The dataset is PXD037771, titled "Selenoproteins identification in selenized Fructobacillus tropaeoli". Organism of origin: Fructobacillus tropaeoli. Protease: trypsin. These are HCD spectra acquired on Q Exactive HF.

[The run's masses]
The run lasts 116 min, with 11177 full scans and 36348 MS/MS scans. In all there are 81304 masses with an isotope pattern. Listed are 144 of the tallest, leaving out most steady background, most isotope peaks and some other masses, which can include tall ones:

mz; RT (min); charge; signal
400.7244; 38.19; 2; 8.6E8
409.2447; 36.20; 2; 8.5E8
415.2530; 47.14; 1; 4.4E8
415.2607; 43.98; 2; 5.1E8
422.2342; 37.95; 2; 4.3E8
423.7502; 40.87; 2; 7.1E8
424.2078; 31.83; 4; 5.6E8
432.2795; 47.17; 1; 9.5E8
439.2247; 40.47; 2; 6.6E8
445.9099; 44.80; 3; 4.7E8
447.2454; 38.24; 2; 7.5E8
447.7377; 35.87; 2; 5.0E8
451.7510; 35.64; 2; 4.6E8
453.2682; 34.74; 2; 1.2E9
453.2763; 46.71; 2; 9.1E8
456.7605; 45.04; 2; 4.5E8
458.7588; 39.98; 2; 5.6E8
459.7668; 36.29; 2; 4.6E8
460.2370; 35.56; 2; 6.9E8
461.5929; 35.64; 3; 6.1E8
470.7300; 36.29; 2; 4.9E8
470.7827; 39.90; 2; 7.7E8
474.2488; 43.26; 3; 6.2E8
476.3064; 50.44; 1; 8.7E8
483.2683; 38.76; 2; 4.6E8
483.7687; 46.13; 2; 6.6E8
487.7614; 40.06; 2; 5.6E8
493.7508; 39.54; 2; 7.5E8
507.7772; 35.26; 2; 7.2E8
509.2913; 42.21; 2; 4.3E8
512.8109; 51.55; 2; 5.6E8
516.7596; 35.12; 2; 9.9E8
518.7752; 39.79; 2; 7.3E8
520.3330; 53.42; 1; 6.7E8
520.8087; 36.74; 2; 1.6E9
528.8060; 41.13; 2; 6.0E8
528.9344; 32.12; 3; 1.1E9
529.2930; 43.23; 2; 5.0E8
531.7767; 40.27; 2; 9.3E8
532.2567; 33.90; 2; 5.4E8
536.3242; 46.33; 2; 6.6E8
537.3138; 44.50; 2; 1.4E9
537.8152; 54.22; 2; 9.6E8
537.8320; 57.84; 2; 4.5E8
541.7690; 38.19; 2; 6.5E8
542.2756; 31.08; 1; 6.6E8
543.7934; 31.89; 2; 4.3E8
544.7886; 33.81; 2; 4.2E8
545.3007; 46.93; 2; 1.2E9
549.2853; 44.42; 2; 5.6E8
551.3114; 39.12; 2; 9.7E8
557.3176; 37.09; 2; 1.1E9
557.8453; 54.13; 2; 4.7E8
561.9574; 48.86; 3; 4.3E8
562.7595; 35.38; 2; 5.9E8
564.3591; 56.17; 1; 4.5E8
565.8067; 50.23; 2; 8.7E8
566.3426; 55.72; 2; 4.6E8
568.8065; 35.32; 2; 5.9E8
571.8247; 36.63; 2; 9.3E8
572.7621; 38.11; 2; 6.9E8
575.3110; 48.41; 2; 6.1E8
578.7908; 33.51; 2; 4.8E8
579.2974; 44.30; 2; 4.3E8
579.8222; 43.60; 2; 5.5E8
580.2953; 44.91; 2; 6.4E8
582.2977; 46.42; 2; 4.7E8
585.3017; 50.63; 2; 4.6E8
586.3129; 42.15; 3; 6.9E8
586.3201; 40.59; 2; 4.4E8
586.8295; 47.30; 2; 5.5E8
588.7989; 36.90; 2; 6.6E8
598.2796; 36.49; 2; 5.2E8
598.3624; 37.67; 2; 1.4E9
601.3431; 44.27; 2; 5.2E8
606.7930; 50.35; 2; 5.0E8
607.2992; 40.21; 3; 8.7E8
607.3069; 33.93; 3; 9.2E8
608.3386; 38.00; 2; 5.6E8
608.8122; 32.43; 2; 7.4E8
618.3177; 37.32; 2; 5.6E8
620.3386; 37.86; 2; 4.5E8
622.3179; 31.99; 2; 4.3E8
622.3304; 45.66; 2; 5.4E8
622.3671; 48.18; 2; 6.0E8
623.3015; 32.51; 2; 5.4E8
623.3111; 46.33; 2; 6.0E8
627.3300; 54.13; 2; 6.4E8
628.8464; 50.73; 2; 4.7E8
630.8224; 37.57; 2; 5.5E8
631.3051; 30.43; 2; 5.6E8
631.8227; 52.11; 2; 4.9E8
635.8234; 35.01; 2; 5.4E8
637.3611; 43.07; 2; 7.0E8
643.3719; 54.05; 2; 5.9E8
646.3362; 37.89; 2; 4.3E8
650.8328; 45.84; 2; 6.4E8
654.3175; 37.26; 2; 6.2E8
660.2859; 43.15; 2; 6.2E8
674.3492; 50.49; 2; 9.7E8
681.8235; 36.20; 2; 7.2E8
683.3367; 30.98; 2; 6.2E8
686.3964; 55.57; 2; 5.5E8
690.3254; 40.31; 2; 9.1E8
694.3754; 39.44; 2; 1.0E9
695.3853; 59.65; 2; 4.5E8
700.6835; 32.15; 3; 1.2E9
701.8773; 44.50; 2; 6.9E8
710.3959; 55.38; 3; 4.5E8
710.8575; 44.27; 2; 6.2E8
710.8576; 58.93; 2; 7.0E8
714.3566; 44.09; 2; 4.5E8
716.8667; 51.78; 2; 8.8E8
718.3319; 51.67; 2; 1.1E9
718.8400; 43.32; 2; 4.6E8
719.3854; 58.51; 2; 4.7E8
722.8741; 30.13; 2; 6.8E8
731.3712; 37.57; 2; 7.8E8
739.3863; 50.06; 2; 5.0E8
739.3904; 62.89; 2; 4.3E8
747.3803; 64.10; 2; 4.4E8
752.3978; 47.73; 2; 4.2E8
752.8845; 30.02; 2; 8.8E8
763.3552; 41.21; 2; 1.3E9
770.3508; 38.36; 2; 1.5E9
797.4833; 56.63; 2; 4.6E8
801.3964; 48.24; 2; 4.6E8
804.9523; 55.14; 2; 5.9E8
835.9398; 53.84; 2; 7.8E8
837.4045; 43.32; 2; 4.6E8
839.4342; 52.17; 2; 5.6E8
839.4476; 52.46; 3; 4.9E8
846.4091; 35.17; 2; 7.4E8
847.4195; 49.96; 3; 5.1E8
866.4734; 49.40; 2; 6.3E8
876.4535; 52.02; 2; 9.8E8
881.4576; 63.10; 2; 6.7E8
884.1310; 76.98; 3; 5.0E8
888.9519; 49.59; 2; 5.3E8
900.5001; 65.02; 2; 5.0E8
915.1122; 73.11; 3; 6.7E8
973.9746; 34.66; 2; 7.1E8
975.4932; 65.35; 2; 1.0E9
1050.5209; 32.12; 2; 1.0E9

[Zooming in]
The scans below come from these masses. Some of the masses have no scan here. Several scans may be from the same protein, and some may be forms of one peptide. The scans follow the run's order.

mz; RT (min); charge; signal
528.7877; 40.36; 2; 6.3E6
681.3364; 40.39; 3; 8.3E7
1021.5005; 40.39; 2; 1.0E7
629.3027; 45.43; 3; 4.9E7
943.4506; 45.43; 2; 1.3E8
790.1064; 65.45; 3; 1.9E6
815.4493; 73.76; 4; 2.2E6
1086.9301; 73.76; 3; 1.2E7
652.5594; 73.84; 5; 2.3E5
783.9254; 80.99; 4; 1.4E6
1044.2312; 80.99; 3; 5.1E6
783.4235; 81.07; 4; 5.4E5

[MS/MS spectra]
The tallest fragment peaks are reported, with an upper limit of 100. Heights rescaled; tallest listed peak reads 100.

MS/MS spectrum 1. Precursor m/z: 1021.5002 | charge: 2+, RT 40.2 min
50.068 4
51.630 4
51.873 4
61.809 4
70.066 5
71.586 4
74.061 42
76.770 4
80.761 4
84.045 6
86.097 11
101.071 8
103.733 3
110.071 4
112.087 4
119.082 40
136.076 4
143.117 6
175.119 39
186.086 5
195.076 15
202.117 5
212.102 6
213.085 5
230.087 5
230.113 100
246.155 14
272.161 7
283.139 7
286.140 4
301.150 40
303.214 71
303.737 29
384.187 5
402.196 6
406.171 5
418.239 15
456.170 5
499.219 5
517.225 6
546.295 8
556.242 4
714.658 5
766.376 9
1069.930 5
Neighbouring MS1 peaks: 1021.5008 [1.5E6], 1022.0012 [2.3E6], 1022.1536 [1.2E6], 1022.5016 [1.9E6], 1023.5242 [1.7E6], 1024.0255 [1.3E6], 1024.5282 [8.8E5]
Leading candidate: TQATDGYNALQLGYQDKR
Match confidence: 99%
Protein: Large ribosomal subunit protein uL3 (rplC, A0A3F3H460)
Identified fragments: a1+ = 74.061, Imm-Q-NH3 = 84.045, Imm-L/I = 86.097, Imm-Q = 101.071, Imm-R-NH3 = 112.087, Imm-Y = 136.076, y1+ = 175.119, internal NA = 186.086, a2+ = 202.117, b2-H2O+ = 212.102, b2-NH3+ = 213.085, b2+ = 230.113, b3-H2O+ = 283.139, b3+ = 301.150, y2+ = 303.214, b4-H2O+ = 384.187, b4+ = 402.196, internal GYNA = 406.171, y3+ = 418.239, b5-H2O+ = 499.219, b5+ = 517.225, y4+ = 546.295, y6+ = 766.376

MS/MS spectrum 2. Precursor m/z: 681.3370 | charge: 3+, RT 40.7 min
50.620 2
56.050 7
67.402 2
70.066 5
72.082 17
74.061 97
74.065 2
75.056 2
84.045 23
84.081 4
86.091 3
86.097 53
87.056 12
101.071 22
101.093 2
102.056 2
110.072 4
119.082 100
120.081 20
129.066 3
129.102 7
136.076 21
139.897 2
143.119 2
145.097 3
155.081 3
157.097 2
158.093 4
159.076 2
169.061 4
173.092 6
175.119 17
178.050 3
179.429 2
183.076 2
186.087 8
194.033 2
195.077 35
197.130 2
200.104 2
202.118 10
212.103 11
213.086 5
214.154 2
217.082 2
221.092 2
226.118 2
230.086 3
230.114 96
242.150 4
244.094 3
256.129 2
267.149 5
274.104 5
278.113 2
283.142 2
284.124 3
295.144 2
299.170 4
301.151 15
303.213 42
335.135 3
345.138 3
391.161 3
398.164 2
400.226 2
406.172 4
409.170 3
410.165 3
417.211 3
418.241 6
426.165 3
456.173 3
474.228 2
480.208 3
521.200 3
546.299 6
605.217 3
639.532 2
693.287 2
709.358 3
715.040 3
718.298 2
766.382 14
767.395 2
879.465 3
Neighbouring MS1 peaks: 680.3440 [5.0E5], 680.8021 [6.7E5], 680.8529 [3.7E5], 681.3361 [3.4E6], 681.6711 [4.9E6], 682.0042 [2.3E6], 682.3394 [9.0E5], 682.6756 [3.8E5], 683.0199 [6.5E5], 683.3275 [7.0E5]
The same neutral mass as scan 1, at another charge. The peaks in common include that scan's b2+, b3+, y1+, y2+, y3+, y4+ and y6+.
Leading candidate: TQATDGYNALQLGYQDKR
Match confidence: 99%
Protein: Large ribosomal subunit protein uL3 (rplC, A0A3F3H460)
Identified fragments: a1+ = 74.061, Imm-Q-NH3 = 84.045, Imm-K-NH3 = 84.081, Imm-L/I = 86.097, Imm-N = 87.056, Imm-Q = 101.071, Imm-Y = 136.076, internal AT-CO = 145.097, internal AT-H2O = 155.081, y1-NH3+ = 158.093, internal AT = 173.092, y1+ = 175.119, internal NA = 186.087, internal QA = 200.104, a2+ = 202.118, b2-H2O+ = 212.103, b2-NH3+ = 213.086, internal LQ-CO = 214.154, internal TD = 217.082, internal GY = 221.092, b2+ = 230.114, internal LQ = 242.150, internal QD = 244.094, internal TDG = 274.104, internal YN = 278.113, b3-H2O+ = 283.142, b3-NH3+ = 284.124, internal NAL = 299.170, b3+ = 301.151, y2+ = 303.213, internal GYN = 335.135, internal ATDG = 345.138, y3-H2O+ = 400.226, internal GYNA = 406.172, y3+ = 418.241, y4+ = 546.299, y5+ = 709.358, y6+ = 766.382, y7+ = 879.465

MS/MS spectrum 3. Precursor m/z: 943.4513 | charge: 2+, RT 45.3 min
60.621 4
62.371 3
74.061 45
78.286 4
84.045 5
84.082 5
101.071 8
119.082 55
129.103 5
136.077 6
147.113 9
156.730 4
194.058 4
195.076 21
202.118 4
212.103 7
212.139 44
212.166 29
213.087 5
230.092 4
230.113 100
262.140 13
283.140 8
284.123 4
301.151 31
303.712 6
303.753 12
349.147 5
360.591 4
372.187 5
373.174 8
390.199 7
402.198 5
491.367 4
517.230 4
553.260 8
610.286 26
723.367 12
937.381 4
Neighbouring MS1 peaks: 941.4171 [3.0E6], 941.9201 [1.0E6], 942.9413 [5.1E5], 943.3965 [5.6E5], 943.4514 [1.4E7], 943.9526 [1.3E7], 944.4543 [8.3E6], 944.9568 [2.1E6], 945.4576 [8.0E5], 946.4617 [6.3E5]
Against scan 1, the neutral mass is about 156.10 Da lighter. Recurring here: that scan's b2+, b3+, b4+ and b5+. Moved by the same mass: scan 1's y2+ to 147.113 (y1+ here), y3+ to 262.140 (y2+ here), y4+ to 390.199 (y3+ here), y6+ to 610.286 (y5+ here).
Leading candidate: TQATDGYNALQLGYQDK
Match confidence: 99%
Protein: Large ribosomal subunit protein uL3 (rplC, A0A3F3H460)
Identified fragments: a1+ = 74.061, Imm-Q-NH3 = 84.045, Imm-K-NH3 = 84.082, Imm-Q = 101.071, y1-H2O+ = 129.103, Imm-Y = 136.077, y1+ = 147.113, a2+ = 202.118, b2-H2O+ = 212.103, b2-NH3+ = 213.087, b2+ = 230.113, y2+ = 262.140, b3-H2O+ = 283.140, b3-NH3+ = 284.123, b3+ = 301.151, y3-H2O+ = 372.187, y3-NH3+ = 373.174, y3+ = 390.199, b4+ = 402.198, b5+ = 517.230, y4+ = 553.260, y5+ = 610.286, y6+ = 723.367

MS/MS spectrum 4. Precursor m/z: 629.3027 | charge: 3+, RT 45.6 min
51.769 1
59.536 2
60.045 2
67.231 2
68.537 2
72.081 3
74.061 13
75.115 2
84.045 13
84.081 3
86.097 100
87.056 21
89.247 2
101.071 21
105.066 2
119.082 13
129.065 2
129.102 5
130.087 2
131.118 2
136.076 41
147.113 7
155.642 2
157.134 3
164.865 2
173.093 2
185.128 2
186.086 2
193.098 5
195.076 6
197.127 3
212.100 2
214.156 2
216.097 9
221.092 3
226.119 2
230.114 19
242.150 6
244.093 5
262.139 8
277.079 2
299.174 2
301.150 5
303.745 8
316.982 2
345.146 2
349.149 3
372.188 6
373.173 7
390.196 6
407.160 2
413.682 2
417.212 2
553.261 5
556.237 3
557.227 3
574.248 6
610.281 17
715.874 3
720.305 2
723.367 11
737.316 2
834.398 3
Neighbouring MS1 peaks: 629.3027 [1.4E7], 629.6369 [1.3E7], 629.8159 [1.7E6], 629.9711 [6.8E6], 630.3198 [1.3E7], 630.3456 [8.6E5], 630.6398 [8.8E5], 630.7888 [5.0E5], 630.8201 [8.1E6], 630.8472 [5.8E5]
The same neutral mass as scan 3, in a different charge state and at about the same time. The peaks in common include that scan's b2+, b3+, y1+, y2+, y3+, y4+, y5+ and y6+.
Leading candidate: TQATDGYNALQLGYQDK
Match confidence: 99%
Protein: Large ribosomal subunit protein uL3 (rplC, A0A3F3H460)
Identified fragments: y1++ = 74.061, Imm-Q-NH3 = 84.045, Imm-K-NH3 = 84.081, Imm-L/I = 86.097, Imm-N = 87.056, Imm-Q = 101.071, y1-H2O+ = 129.102, y1-NH3+ = 130.087, Imm-Y = 136.076, y1+ = 147.113, internal AL-CO = 157.134, internal AT = 173.093, internal AL = 185.128, internal NA = 186.086, internal GY-CO = 193.098, b2-H2O+ = 212.100, internal LQ-CO = 214.156, internal QD-CO = 216.097, internal GY = 221.092, b2+ = 230.114, internal LQ = 242.150, internal QD = 244.093, y2+ = 262.139, internal NAL = 299.174, b3+ = 301.150, internal YNA = 349.149, y3-H2O+ = 372.188, y3-NH3+ = 373.173, y3+ = 390.196, y7-H2O++ = 417.212, y4+ = 553.261, b6-H2O+ = 556.237, b6-NH3+ = 557.227, b6+ = 574.248, y5+ = 610.281, y6+ = 723.367, b7+ = 737.316, y7-NH3+ = 834.398

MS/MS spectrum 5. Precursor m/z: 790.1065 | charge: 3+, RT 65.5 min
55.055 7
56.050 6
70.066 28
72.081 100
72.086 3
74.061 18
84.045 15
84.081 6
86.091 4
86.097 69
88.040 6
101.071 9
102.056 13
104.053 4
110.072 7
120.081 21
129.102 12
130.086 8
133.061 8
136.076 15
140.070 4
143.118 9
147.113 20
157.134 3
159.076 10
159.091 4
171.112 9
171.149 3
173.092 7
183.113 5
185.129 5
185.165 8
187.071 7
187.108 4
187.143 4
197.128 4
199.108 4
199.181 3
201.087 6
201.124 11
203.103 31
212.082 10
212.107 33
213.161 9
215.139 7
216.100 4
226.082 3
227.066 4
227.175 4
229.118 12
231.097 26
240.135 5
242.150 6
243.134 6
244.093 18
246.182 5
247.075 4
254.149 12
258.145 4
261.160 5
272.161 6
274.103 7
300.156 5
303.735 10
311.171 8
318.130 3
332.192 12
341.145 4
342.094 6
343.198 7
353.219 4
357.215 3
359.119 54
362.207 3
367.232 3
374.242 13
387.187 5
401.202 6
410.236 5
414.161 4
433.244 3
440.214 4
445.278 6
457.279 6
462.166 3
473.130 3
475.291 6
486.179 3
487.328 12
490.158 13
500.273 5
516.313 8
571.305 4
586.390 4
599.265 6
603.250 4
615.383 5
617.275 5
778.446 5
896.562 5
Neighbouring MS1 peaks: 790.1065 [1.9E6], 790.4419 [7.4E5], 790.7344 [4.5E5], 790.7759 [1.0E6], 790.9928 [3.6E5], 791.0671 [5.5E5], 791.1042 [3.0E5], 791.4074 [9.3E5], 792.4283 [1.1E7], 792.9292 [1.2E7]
Leading candidate: TESGELIAVTAVEATPNVVLQVK
Match confidence: 85%
Protein: Large ribosomal subunit protein uL3 (rplC, A0A3F3H460)
Identified fragments: Imm-P = 70.066, Imm-V = 72.081, y1++ = 74.061, Imm-E-H2O = 84.045, Imm-K-NH3 = 84.081, Imm-L/I = 86.097, Imm-Q = 101.071, Imm-E = 102.056, y1-H2O+ = 129.102, y1-NH3+ = 130.086, y1+ = 147.113, a2+ = 203.103, b2+ = 231.097, y2+ = 246.182, internal AVT-H2O = 254.149, internal AVT = 272.161, internal ESG = 274.103, internal GEL = 300.156, internal PNV = 311.171, b3+ = 318.130, internal AVTA = 343.198, y3-NH3+ = 357.215, y3+ = 374.242, internal SGEL = 387.187, internal TAVE = 401.202, b5-H2O+ = 486.179, y4+ = 487.328, y5+ = 586.390, b6-H2O+ = 599.265, b6+ = 617.275, y8+ = 896.562

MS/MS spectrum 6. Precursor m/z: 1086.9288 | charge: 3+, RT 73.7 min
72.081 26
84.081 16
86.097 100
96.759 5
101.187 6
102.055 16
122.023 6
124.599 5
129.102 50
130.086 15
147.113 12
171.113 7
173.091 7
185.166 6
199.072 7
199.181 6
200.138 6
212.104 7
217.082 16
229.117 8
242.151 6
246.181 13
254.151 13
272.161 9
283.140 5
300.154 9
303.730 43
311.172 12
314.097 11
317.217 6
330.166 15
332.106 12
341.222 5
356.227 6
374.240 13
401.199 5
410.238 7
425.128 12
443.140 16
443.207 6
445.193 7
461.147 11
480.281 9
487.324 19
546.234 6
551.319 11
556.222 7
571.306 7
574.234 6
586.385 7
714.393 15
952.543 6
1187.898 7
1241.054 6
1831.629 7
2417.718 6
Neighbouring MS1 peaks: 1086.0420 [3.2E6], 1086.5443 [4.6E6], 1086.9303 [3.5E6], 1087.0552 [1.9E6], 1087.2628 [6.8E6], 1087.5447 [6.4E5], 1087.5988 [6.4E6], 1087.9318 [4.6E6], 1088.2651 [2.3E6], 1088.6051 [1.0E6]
Compared with scan 5, this peptide measures about 890.47 Da heavier. Shared peaks include that scan's y1+, y2+, y3+ and y4+.
Leading candidate: KVGMTQVFTESGELIAVTAVEATPNVVLQVK
Match confidence: 60%
Protein: Large ribosomal subunit protein uL3 (rplC, A0A3F3H460), if the peptide is right
Identified fragments: Imm-V = 72.081, Imm-K-NH3 = 84.081, Imm-L/I = 86.097, Imm-E = 102.055, y1-H2O+ = 129.102, y1-NH3+ = 130.086, y1+ = 147.113, y2+ = 246.181, internal AVT-H2O = 254.151, internal AVT = 272.161, internal GEL = 300.154, internal PNV = 311.172, y3-H2O+ = 356.227, y3+ = 374.240, internal PNVV = 410.238, y4+ = 487.324

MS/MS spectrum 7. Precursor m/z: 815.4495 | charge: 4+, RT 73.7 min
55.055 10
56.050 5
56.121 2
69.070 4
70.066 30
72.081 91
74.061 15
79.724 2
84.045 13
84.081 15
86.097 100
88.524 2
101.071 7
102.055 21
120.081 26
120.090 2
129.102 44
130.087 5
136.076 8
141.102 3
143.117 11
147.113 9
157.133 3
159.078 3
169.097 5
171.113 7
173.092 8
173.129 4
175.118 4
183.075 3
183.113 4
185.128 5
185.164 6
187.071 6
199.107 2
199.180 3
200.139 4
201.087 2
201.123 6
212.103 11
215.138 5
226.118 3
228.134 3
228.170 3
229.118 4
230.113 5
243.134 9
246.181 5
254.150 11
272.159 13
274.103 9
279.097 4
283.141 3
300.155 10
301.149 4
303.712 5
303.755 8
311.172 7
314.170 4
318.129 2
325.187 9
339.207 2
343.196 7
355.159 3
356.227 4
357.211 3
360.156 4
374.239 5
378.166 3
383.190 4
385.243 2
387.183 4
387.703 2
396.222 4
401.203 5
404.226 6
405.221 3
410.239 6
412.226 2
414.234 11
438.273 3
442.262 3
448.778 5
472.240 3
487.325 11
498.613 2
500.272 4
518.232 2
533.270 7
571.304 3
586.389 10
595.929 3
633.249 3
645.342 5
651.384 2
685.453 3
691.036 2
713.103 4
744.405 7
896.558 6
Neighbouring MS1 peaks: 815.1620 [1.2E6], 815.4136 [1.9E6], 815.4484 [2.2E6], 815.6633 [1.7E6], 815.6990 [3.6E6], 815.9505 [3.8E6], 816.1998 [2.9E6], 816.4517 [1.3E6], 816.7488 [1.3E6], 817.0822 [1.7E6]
Compared with scan 5, this peptide measures about 890.47 Da heavier. The peaks in common include scan 5's y1+, y1++, y2+, y3+, y4+, y5+ and y8+.
Leading candidate: KVGMTQVFTESGELIAVTAVEATPNVVLQVK
Match confidence: 90%
Protein: Large ribosomal subunit protein uL3 (rplC, A0A3F3H460)
Identified fragments: Imm-P = 70.066, Imm-V = 72.081, y1++ = 74.061, Imm-E-H2O = 84.045, Imm-K-NH3 = 84.081, Imm-L/I = 86.097, Imm-Q = 101.071, Imm-E = 102.055, Imm-F = 120.081, y1-H2O+ = 129.102, y1-NH3+ = 130.087, internal AV-CO = 143.117, y1+ = 147.113, internal IA-CO = 157.133, internal GE-CO = 159.078, internal AV = 171.113, internal TA = 173.092, internal VT-CO = 173.129, internal EA-H2O = 183.075, internal VT-H2O = 183.113, internal IA = 185.128, internal GE = 187.071, internal TP = 199.107, internal QV-CO = 200.139, internal EA = 201.087, internal VT = 201.123, internal PN = 212.103, internal EL-CO = 215.138, internal QV = 228.134, b2+ = 228.170, internal VE = 229.118, internal TQ = 230.113, internal EL = 243.134, y2+ = 246.181, internal AVT-H2O = 254.150, internal AVT = 272.159, internal ESG = 274.103, internal GEL = 300.155, internal PNV = 311.172, b6-H2O++ = 314.170, internal TES = 318.129, internal AVTA = 343.196, y3-H2O+ = 356.227, y3-NH3+ = 357.211, internal FTE-H2O = 360.156, y3+ = 374.239, internal FTE = 378.166, internal IAVT = 385.243, internal TAVE = 401.203, internal PNVV = 410.239, y8++ = 448.778, y4+ = 487.325, y5+ = 586.389, b6+ = 645.342, internal PNVVLQ = 651.384, y6+ = 685.453, b7+ = 744.405, y8+ = 896.558

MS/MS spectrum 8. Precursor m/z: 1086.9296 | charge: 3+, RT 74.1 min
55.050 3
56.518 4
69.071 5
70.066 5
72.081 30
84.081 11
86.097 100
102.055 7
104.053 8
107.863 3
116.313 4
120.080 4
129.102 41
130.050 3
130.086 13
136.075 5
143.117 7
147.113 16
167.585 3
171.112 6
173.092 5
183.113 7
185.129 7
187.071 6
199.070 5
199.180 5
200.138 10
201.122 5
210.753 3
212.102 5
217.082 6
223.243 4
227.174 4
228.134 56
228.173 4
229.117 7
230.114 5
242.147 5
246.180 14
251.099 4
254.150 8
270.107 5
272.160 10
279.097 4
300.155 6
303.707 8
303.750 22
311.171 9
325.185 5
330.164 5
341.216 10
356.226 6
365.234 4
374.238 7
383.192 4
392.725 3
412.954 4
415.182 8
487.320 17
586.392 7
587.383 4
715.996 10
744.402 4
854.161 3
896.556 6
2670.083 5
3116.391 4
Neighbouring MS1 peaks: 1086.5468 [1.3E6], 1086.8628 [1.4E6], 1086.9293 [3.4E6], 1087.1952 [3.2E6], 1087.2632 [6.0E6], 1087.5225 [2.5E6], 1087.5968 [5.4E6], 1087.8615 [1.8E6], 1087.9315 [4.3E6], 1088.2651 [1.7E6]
The same neutral mass as scan 7, in a different charge state and at about the same time. The peaks in common include that scan's b2+, b7+, y1+, y2+, y3+, y4+, y5+ and y8+.
Leading candidate: KVGMTQVFTESGELIAVTAVEATPNVVLQVK
Match confidence: 90%
Protein: Large ribosomal subunit protein uL3 (rplC, A0A3F3H460)
Identified fragments: Imm-P = 70.066, Imm-V = 72.081, Imm-K-NH3 = 84.081, Imm-L/I = 86.097, Imm-E = 102.055, Imm-M = 104.053, Imm-F = 120.080, y1-H2O+ = 129.102, y1-NH3+ = 130.086, y1+ = 147.113, b2+ = 228.173, y2+ = 246.180, internal AVT-H2O = 254.150, internal AVT = 272.160, internal GEL = 300.155, internal PNV = 311.171, internal VLQ = 341.216, y3-H2O+ = 356.226, y3+ = 374.238, y4+ = 487.320, y5+ = 586.392, b7+ = 744.402, y8+ = 896.556

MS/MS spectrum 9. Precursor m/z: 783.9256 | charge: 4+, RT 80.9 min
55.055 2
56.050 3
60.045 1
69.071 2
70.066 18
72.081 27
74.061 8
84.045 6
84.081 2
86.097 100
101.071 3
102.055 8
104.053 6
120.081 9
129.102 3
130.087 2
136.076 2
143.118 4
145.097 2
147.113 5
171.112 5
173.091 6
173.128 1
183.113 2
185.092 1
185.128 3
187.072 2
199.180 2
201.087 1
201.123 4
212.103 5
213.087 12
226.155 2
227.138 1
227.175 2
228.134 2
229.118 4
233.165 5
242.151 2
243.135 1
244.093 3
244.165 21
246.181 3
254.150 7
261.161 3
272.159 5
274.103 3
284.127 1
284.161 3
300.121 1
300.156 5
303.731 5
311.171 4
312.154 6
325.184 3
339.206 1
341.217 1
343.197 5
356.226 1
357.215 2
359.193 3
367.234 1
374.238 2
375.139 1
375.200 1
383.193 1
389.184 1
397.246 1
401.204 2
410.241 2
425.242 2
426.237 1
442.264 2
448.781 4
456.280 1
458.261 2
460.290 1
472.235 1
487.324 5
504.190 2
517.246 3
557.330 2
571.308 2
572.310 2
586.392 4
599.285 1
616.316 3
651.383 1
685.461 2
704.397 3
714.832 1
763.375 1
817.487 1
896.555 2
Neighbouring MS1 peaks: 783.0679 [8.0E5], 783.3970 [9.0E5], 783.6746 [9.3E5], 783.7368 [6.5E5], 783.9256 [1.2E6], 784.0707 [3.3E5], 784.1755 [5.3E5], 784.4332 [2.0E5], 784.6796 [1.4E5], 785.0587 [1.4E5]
Leading candidate: VGMTQVFTESGELIAVTAVEATPNVVLQVK as its M+2 isotope
Match confidence: 90%
Protein: Large ribosomal subunit protein uL3 (rplC, A0A3F3H460)
Identified fragments: Imm-S = 60.045, Imm-P = 70.066, Imm-V = 72.081, y1++ = 74.061, Imm-E-H2O = 84.045, Imm-K-NH3 = 84.081, Imm-L/I = 86.097, Imm-Q = 101.071, Imm-E = 102.055, Imm-M = 104.053, Imm-F = 120.081, a2+ = 129.102, y1-NH3+ = 130.087, internal AV-CO = 143.118, internal TA-CO = 145.097, y1+ = 147.113, internal AV = 171.112, internal TA = 173.091, internal VT-CO = 173.128, internal VT-H2O = 183.113, internal IA = 185.128, internal GE = 187.072, internal LI-CO = 199.180, internal EA = 201.087, internal VT = 201.123, internal PN = 212.103, internal LI = 227.175, internal QV = 228.134, internal VE = 229.118, internal LQ = 242.151, internal EL = 243.135, y4++ = 244.165, y2+ = 246.181, internal AVT-H2O = 254.150, internal AVT = 272.159, internal ESG = 274.103, internal GEL = 300.156, internal PNV = 311.171, internal VLQ = 341.217, internal AVTA = 343.197, y3-H2O+ = 356.226, y3-NH3+ = 357.215, y3+ = 374.238, internal QVF = 375.200, b4+ = 389.184, internal TAVE = 401.204, internal PNVV = 410.241, y8++ = 448.781, y4+ = 487.324, b5+ = 517.246, y5+ = 586.392, b6-NH3+ = 599.285, b6+ = 616.316, internal PNVVLQ = 651.383, y6+ = 685.461, b7+ = 763.375, y8+ = 896.555

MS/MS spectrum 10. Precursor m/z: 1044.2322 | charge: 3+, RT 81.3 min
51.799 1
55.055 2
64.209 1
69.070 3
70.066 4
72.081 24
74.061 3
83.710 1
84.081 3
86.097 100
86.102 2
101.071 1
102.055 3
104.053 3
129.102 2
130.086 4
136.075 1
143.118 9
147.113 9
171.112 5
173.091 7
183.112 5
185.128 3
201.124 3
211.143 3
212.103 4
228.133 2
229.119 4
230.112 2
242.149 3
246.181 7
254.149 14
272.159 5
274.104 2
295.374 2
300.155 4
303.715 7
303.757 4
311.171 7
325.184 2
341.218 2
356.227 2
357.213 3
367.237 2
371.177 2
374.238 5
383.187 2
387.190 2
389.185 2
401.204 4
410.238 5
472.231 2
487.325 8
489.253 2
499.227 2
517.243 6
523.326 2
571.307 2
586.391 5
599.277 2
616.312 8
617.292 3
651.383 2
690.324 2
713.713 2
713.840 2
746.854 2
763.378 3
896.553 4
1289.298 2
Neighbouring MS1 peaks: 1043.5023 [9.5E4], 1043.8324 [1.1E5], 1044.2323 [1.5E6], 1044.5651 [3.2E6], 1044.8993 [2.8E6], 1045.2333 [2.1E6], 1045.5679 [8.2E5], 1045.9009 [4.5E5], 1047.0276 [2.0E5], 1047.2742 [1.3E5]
Against scan 8, the neutral mass is about 128.09 Da lighter. The peaks in common include that scan's y1+, y2+, y3+, y4+, y5+ and y8+. Moved by the same mass: scan 8's b7+ to 616.312 (b6+ here).
Leading candidate: VGMTQVFTESGELIAVTAVEATPNVVLQVK
Match confidence: 90%
Protein: Large ribosomal subunit protein uL3 (rplC, A0A3F3H460)
Identified fragments: Imm-P = 70.066, Imm-V = 72.081, y1++ = 74.061, Imm-K-NH3 = 84.081, Imm-L/I = 86.097, Imm-Q = 101.071, Imm-E = 102.055, Imm-M = 104.053, a2+ = 129.102, y1-NH3+ = 130.086, internal AV-CO = 143.118, y1+ = 147.113, internal AV = 171.112, internal TA = 173.091, internal VT-H2O = 183.112, internal IA = 185.128, internal VT = 201.124, internal PN = 212.103, internal QV = 228.133, internal VE = 229.119, internal TQ = 230.112, internal LQ = 242.149, y2+ = 246.181, internal AVT-H2O = 254.149, internal AVT = 272.159, internal ESG = 274.104, internal GEL = 300.155, internal PNV = 311.171, internal VLQ = 341.218, y3-H2O+ = 356.227, y3-NH3+ = 357.213, b4-H2O+ = 371.177, y3+ = 374.238, internal SGEL = 387.190, b4+ = 389.185, internal TAVE = 401.204, internal PNVV = 410.238, y4+ = 487.325, b5-H2O+ = 499.227, b5+ = 517.243, internal PNVVL = 523.326, y5+ = 586.391, b6+ = 616.312, internal PNVVLQ = 651.383, b7+ = 763.378, y8+ = 896.553

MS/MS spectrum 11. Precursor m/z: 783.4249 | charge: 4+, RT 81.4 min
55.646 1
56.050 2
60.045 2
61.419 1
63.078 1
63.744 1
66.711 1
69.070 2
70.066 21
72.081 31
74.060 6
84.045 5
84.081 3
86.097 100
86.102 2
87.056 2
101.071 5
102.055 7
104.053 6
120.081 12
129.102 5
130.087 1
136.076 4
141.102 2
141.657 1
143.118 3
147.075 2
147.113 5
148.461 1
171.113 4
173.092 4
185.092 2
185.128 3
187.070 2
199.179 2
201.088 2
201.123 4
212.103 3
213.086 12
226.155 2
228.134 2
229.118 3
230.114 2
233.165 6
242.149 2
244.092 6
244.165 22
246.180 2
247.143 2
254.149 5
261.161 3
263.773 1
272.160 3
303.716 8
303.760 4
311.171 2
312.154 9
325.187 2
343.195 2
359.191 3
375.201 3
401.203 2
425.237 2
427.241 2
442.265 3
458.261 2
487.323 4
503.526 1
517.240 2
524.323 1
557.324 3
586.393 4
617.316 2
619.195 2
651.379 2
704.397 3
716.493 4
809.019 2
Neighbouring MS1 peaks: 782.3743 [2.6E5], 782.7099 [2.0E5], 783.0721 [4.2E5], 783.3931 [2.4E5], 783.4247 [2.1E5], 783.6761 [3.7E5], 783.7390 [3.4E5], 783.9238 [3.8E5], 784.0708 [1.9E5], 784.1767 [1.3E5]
The same neutral mass as scan 10, in a different charge state and at about the same time. Shared peaks include that scan's b5+, y1+, y1++, y2+, y4+ and y5+.
Leading candidate: VGMTQVFTESGELIAVTAVEATPNVVLQVK
Match confidence: 60%
Protein: Large ribosomal subunit protein uL3 (rplC, A0A3F3H460), if the peptide is right
Identified fragments: Imm-S = 60.045, Imm-P = 70.066, Imm-V = 72.081, y1++ = 74.060, Imm-E-H2O = 84.045, Imm-K-NH3 = 84.081, Imm-L/I = 86.097, Imm-N = 87.056, Imm-Q = 101.071, Imm-E = 102.055, Imm-M = 104.053, Imm-F = 120.081, a2+ = 129.102, y1-NH3+ = 130.087, internal AV-CO = 143.118, y1+ = 147.113, internal AV = 171.113, internal TA = 173.092, internal IA = 185.128, internal GE = 187.070, internal EA = 201.088, internal VT = 201.123, internal PN = 212.103, internal QV = 228.134, internal VE = 229.118, internal TQ = 230.114, internal LQ = 242.149, y4++ = 244.165, y2+ = 246.180, internal VF = 247.143, internal AVT-H2O = 254.149, internal AVT = 272.160, internal PNV = 311.171, internal AVTA = 343.195, internal QVF = 375.201, internal TAVE = 401.203, y4+ = 487.323, b5+ = 517.240, y5+ = 586.393, internal PNVVLQ = 651.379

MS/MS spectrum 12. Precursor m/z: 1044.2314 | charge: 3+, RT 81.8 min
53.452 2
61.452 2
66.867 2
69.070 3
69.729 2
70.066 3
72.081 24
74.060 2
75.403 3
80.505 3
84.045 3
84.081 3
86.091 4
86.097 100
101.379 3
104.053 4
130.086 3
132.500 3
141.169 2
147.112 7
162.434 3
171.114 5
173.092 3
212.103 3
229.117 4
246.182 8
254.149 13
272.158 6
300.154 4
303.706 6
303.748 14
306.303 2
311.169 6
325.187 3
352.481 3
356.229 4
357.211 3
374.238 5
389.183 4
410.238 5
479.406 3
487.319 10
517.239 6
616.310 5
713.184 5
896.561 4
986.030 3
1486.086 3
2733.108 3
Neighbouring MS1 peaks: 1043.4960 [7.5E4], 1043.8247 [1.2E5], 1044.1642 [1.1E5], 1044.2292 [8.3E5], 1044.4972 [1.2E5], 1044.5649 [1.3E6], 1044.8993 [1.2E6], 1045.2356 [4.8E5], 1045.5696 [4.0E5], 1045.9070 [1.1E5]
The same precursor as scan 10 and at about the same time. The peaks in common include that scan's b5+, b6+, y1+, y1++, y2+, y3+, y4+ and y8+.
Leading candidate: VGMTQVFTESGELIAVTAVEATPNVVLQVK
Match confidence: 90%
Protein: Large ribosomal subunit protein uL3 (rplC, A0A3F3H460)
Identified fragments: Imm-P = 70.066, Imm-V = 72.081, y1++ = 74.060, Imm-E-H2O = 84.045, Imm-K-NH3 = 84.081, Imm-L/I = 86.097, Imm-M = 104.053, y1-NH3+ = 130.086, y1+ = 147.112, internal AV = 171.114, internal TA = 173.092, internal PN = 212.103, internal VE = 229.117, y2+ = 246.182, internal AVT-H2O = 254.149, internal AVT = 272.158, internal GEL = 300.154, internal PNV = 311.169, y3-H2O+ = 356.229, y3-NH3+ = 357.211, y3+ = 374.238, b4+ = 389.183, internal PNVV = 410.238, y4+ = 487.319, b5+ = 517.239, b6+ = 616.310, y8+ = 896.561

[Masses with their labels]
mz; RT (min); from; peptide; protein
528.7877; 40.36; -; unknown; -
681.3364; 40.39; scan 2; TQATDGYNALQLGYQDKR; rplC
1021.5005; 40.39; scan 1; TQATDGYNALQLGYQDKR; rplC
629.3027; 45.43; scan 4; TQATDGYNALQLGYQDK; rplC
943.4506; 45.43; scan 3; TQATDGYNALQLGYQDK; rplC
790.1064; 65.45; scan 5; TESGELIAVTAVEATPNVVLQVK; rplC
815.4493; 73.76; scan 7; KVGMTQVFTESGELIAVTAVEATPNVVLQVK; rplC
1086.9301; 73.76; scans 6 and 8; KVGMTQVFTESGELIAVTAVEATPNVVLQVK; rplC
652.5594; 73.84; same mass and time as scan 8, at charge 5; KVGMTQVFTESGELIAVTAVEATPNVVLQVK; rplC
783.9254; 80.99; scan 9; VGMTQVFTESGELIAVTAVEATPNVVLQVK as its M+2 isotope; rplC
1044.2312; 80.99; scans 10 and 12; VGMTQVFTESGELIAVTAVEATPNVVLQVK; rplC
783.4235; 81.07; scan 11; VGMTQVFTESGELIAVTAVEATPNVVLQVK (uncertain); rplC, if the peptide is right

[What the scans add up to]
- Scans 1, 2, 3, 4, 5, 7, 8, 9, 10 and 12: 5 peptides of Large ribosomal subunit protein uL3 (rplC, A0A3F3H460). These scans cover residues 9-57 of its 229 residues. Scans 6 and 11 may belong here too.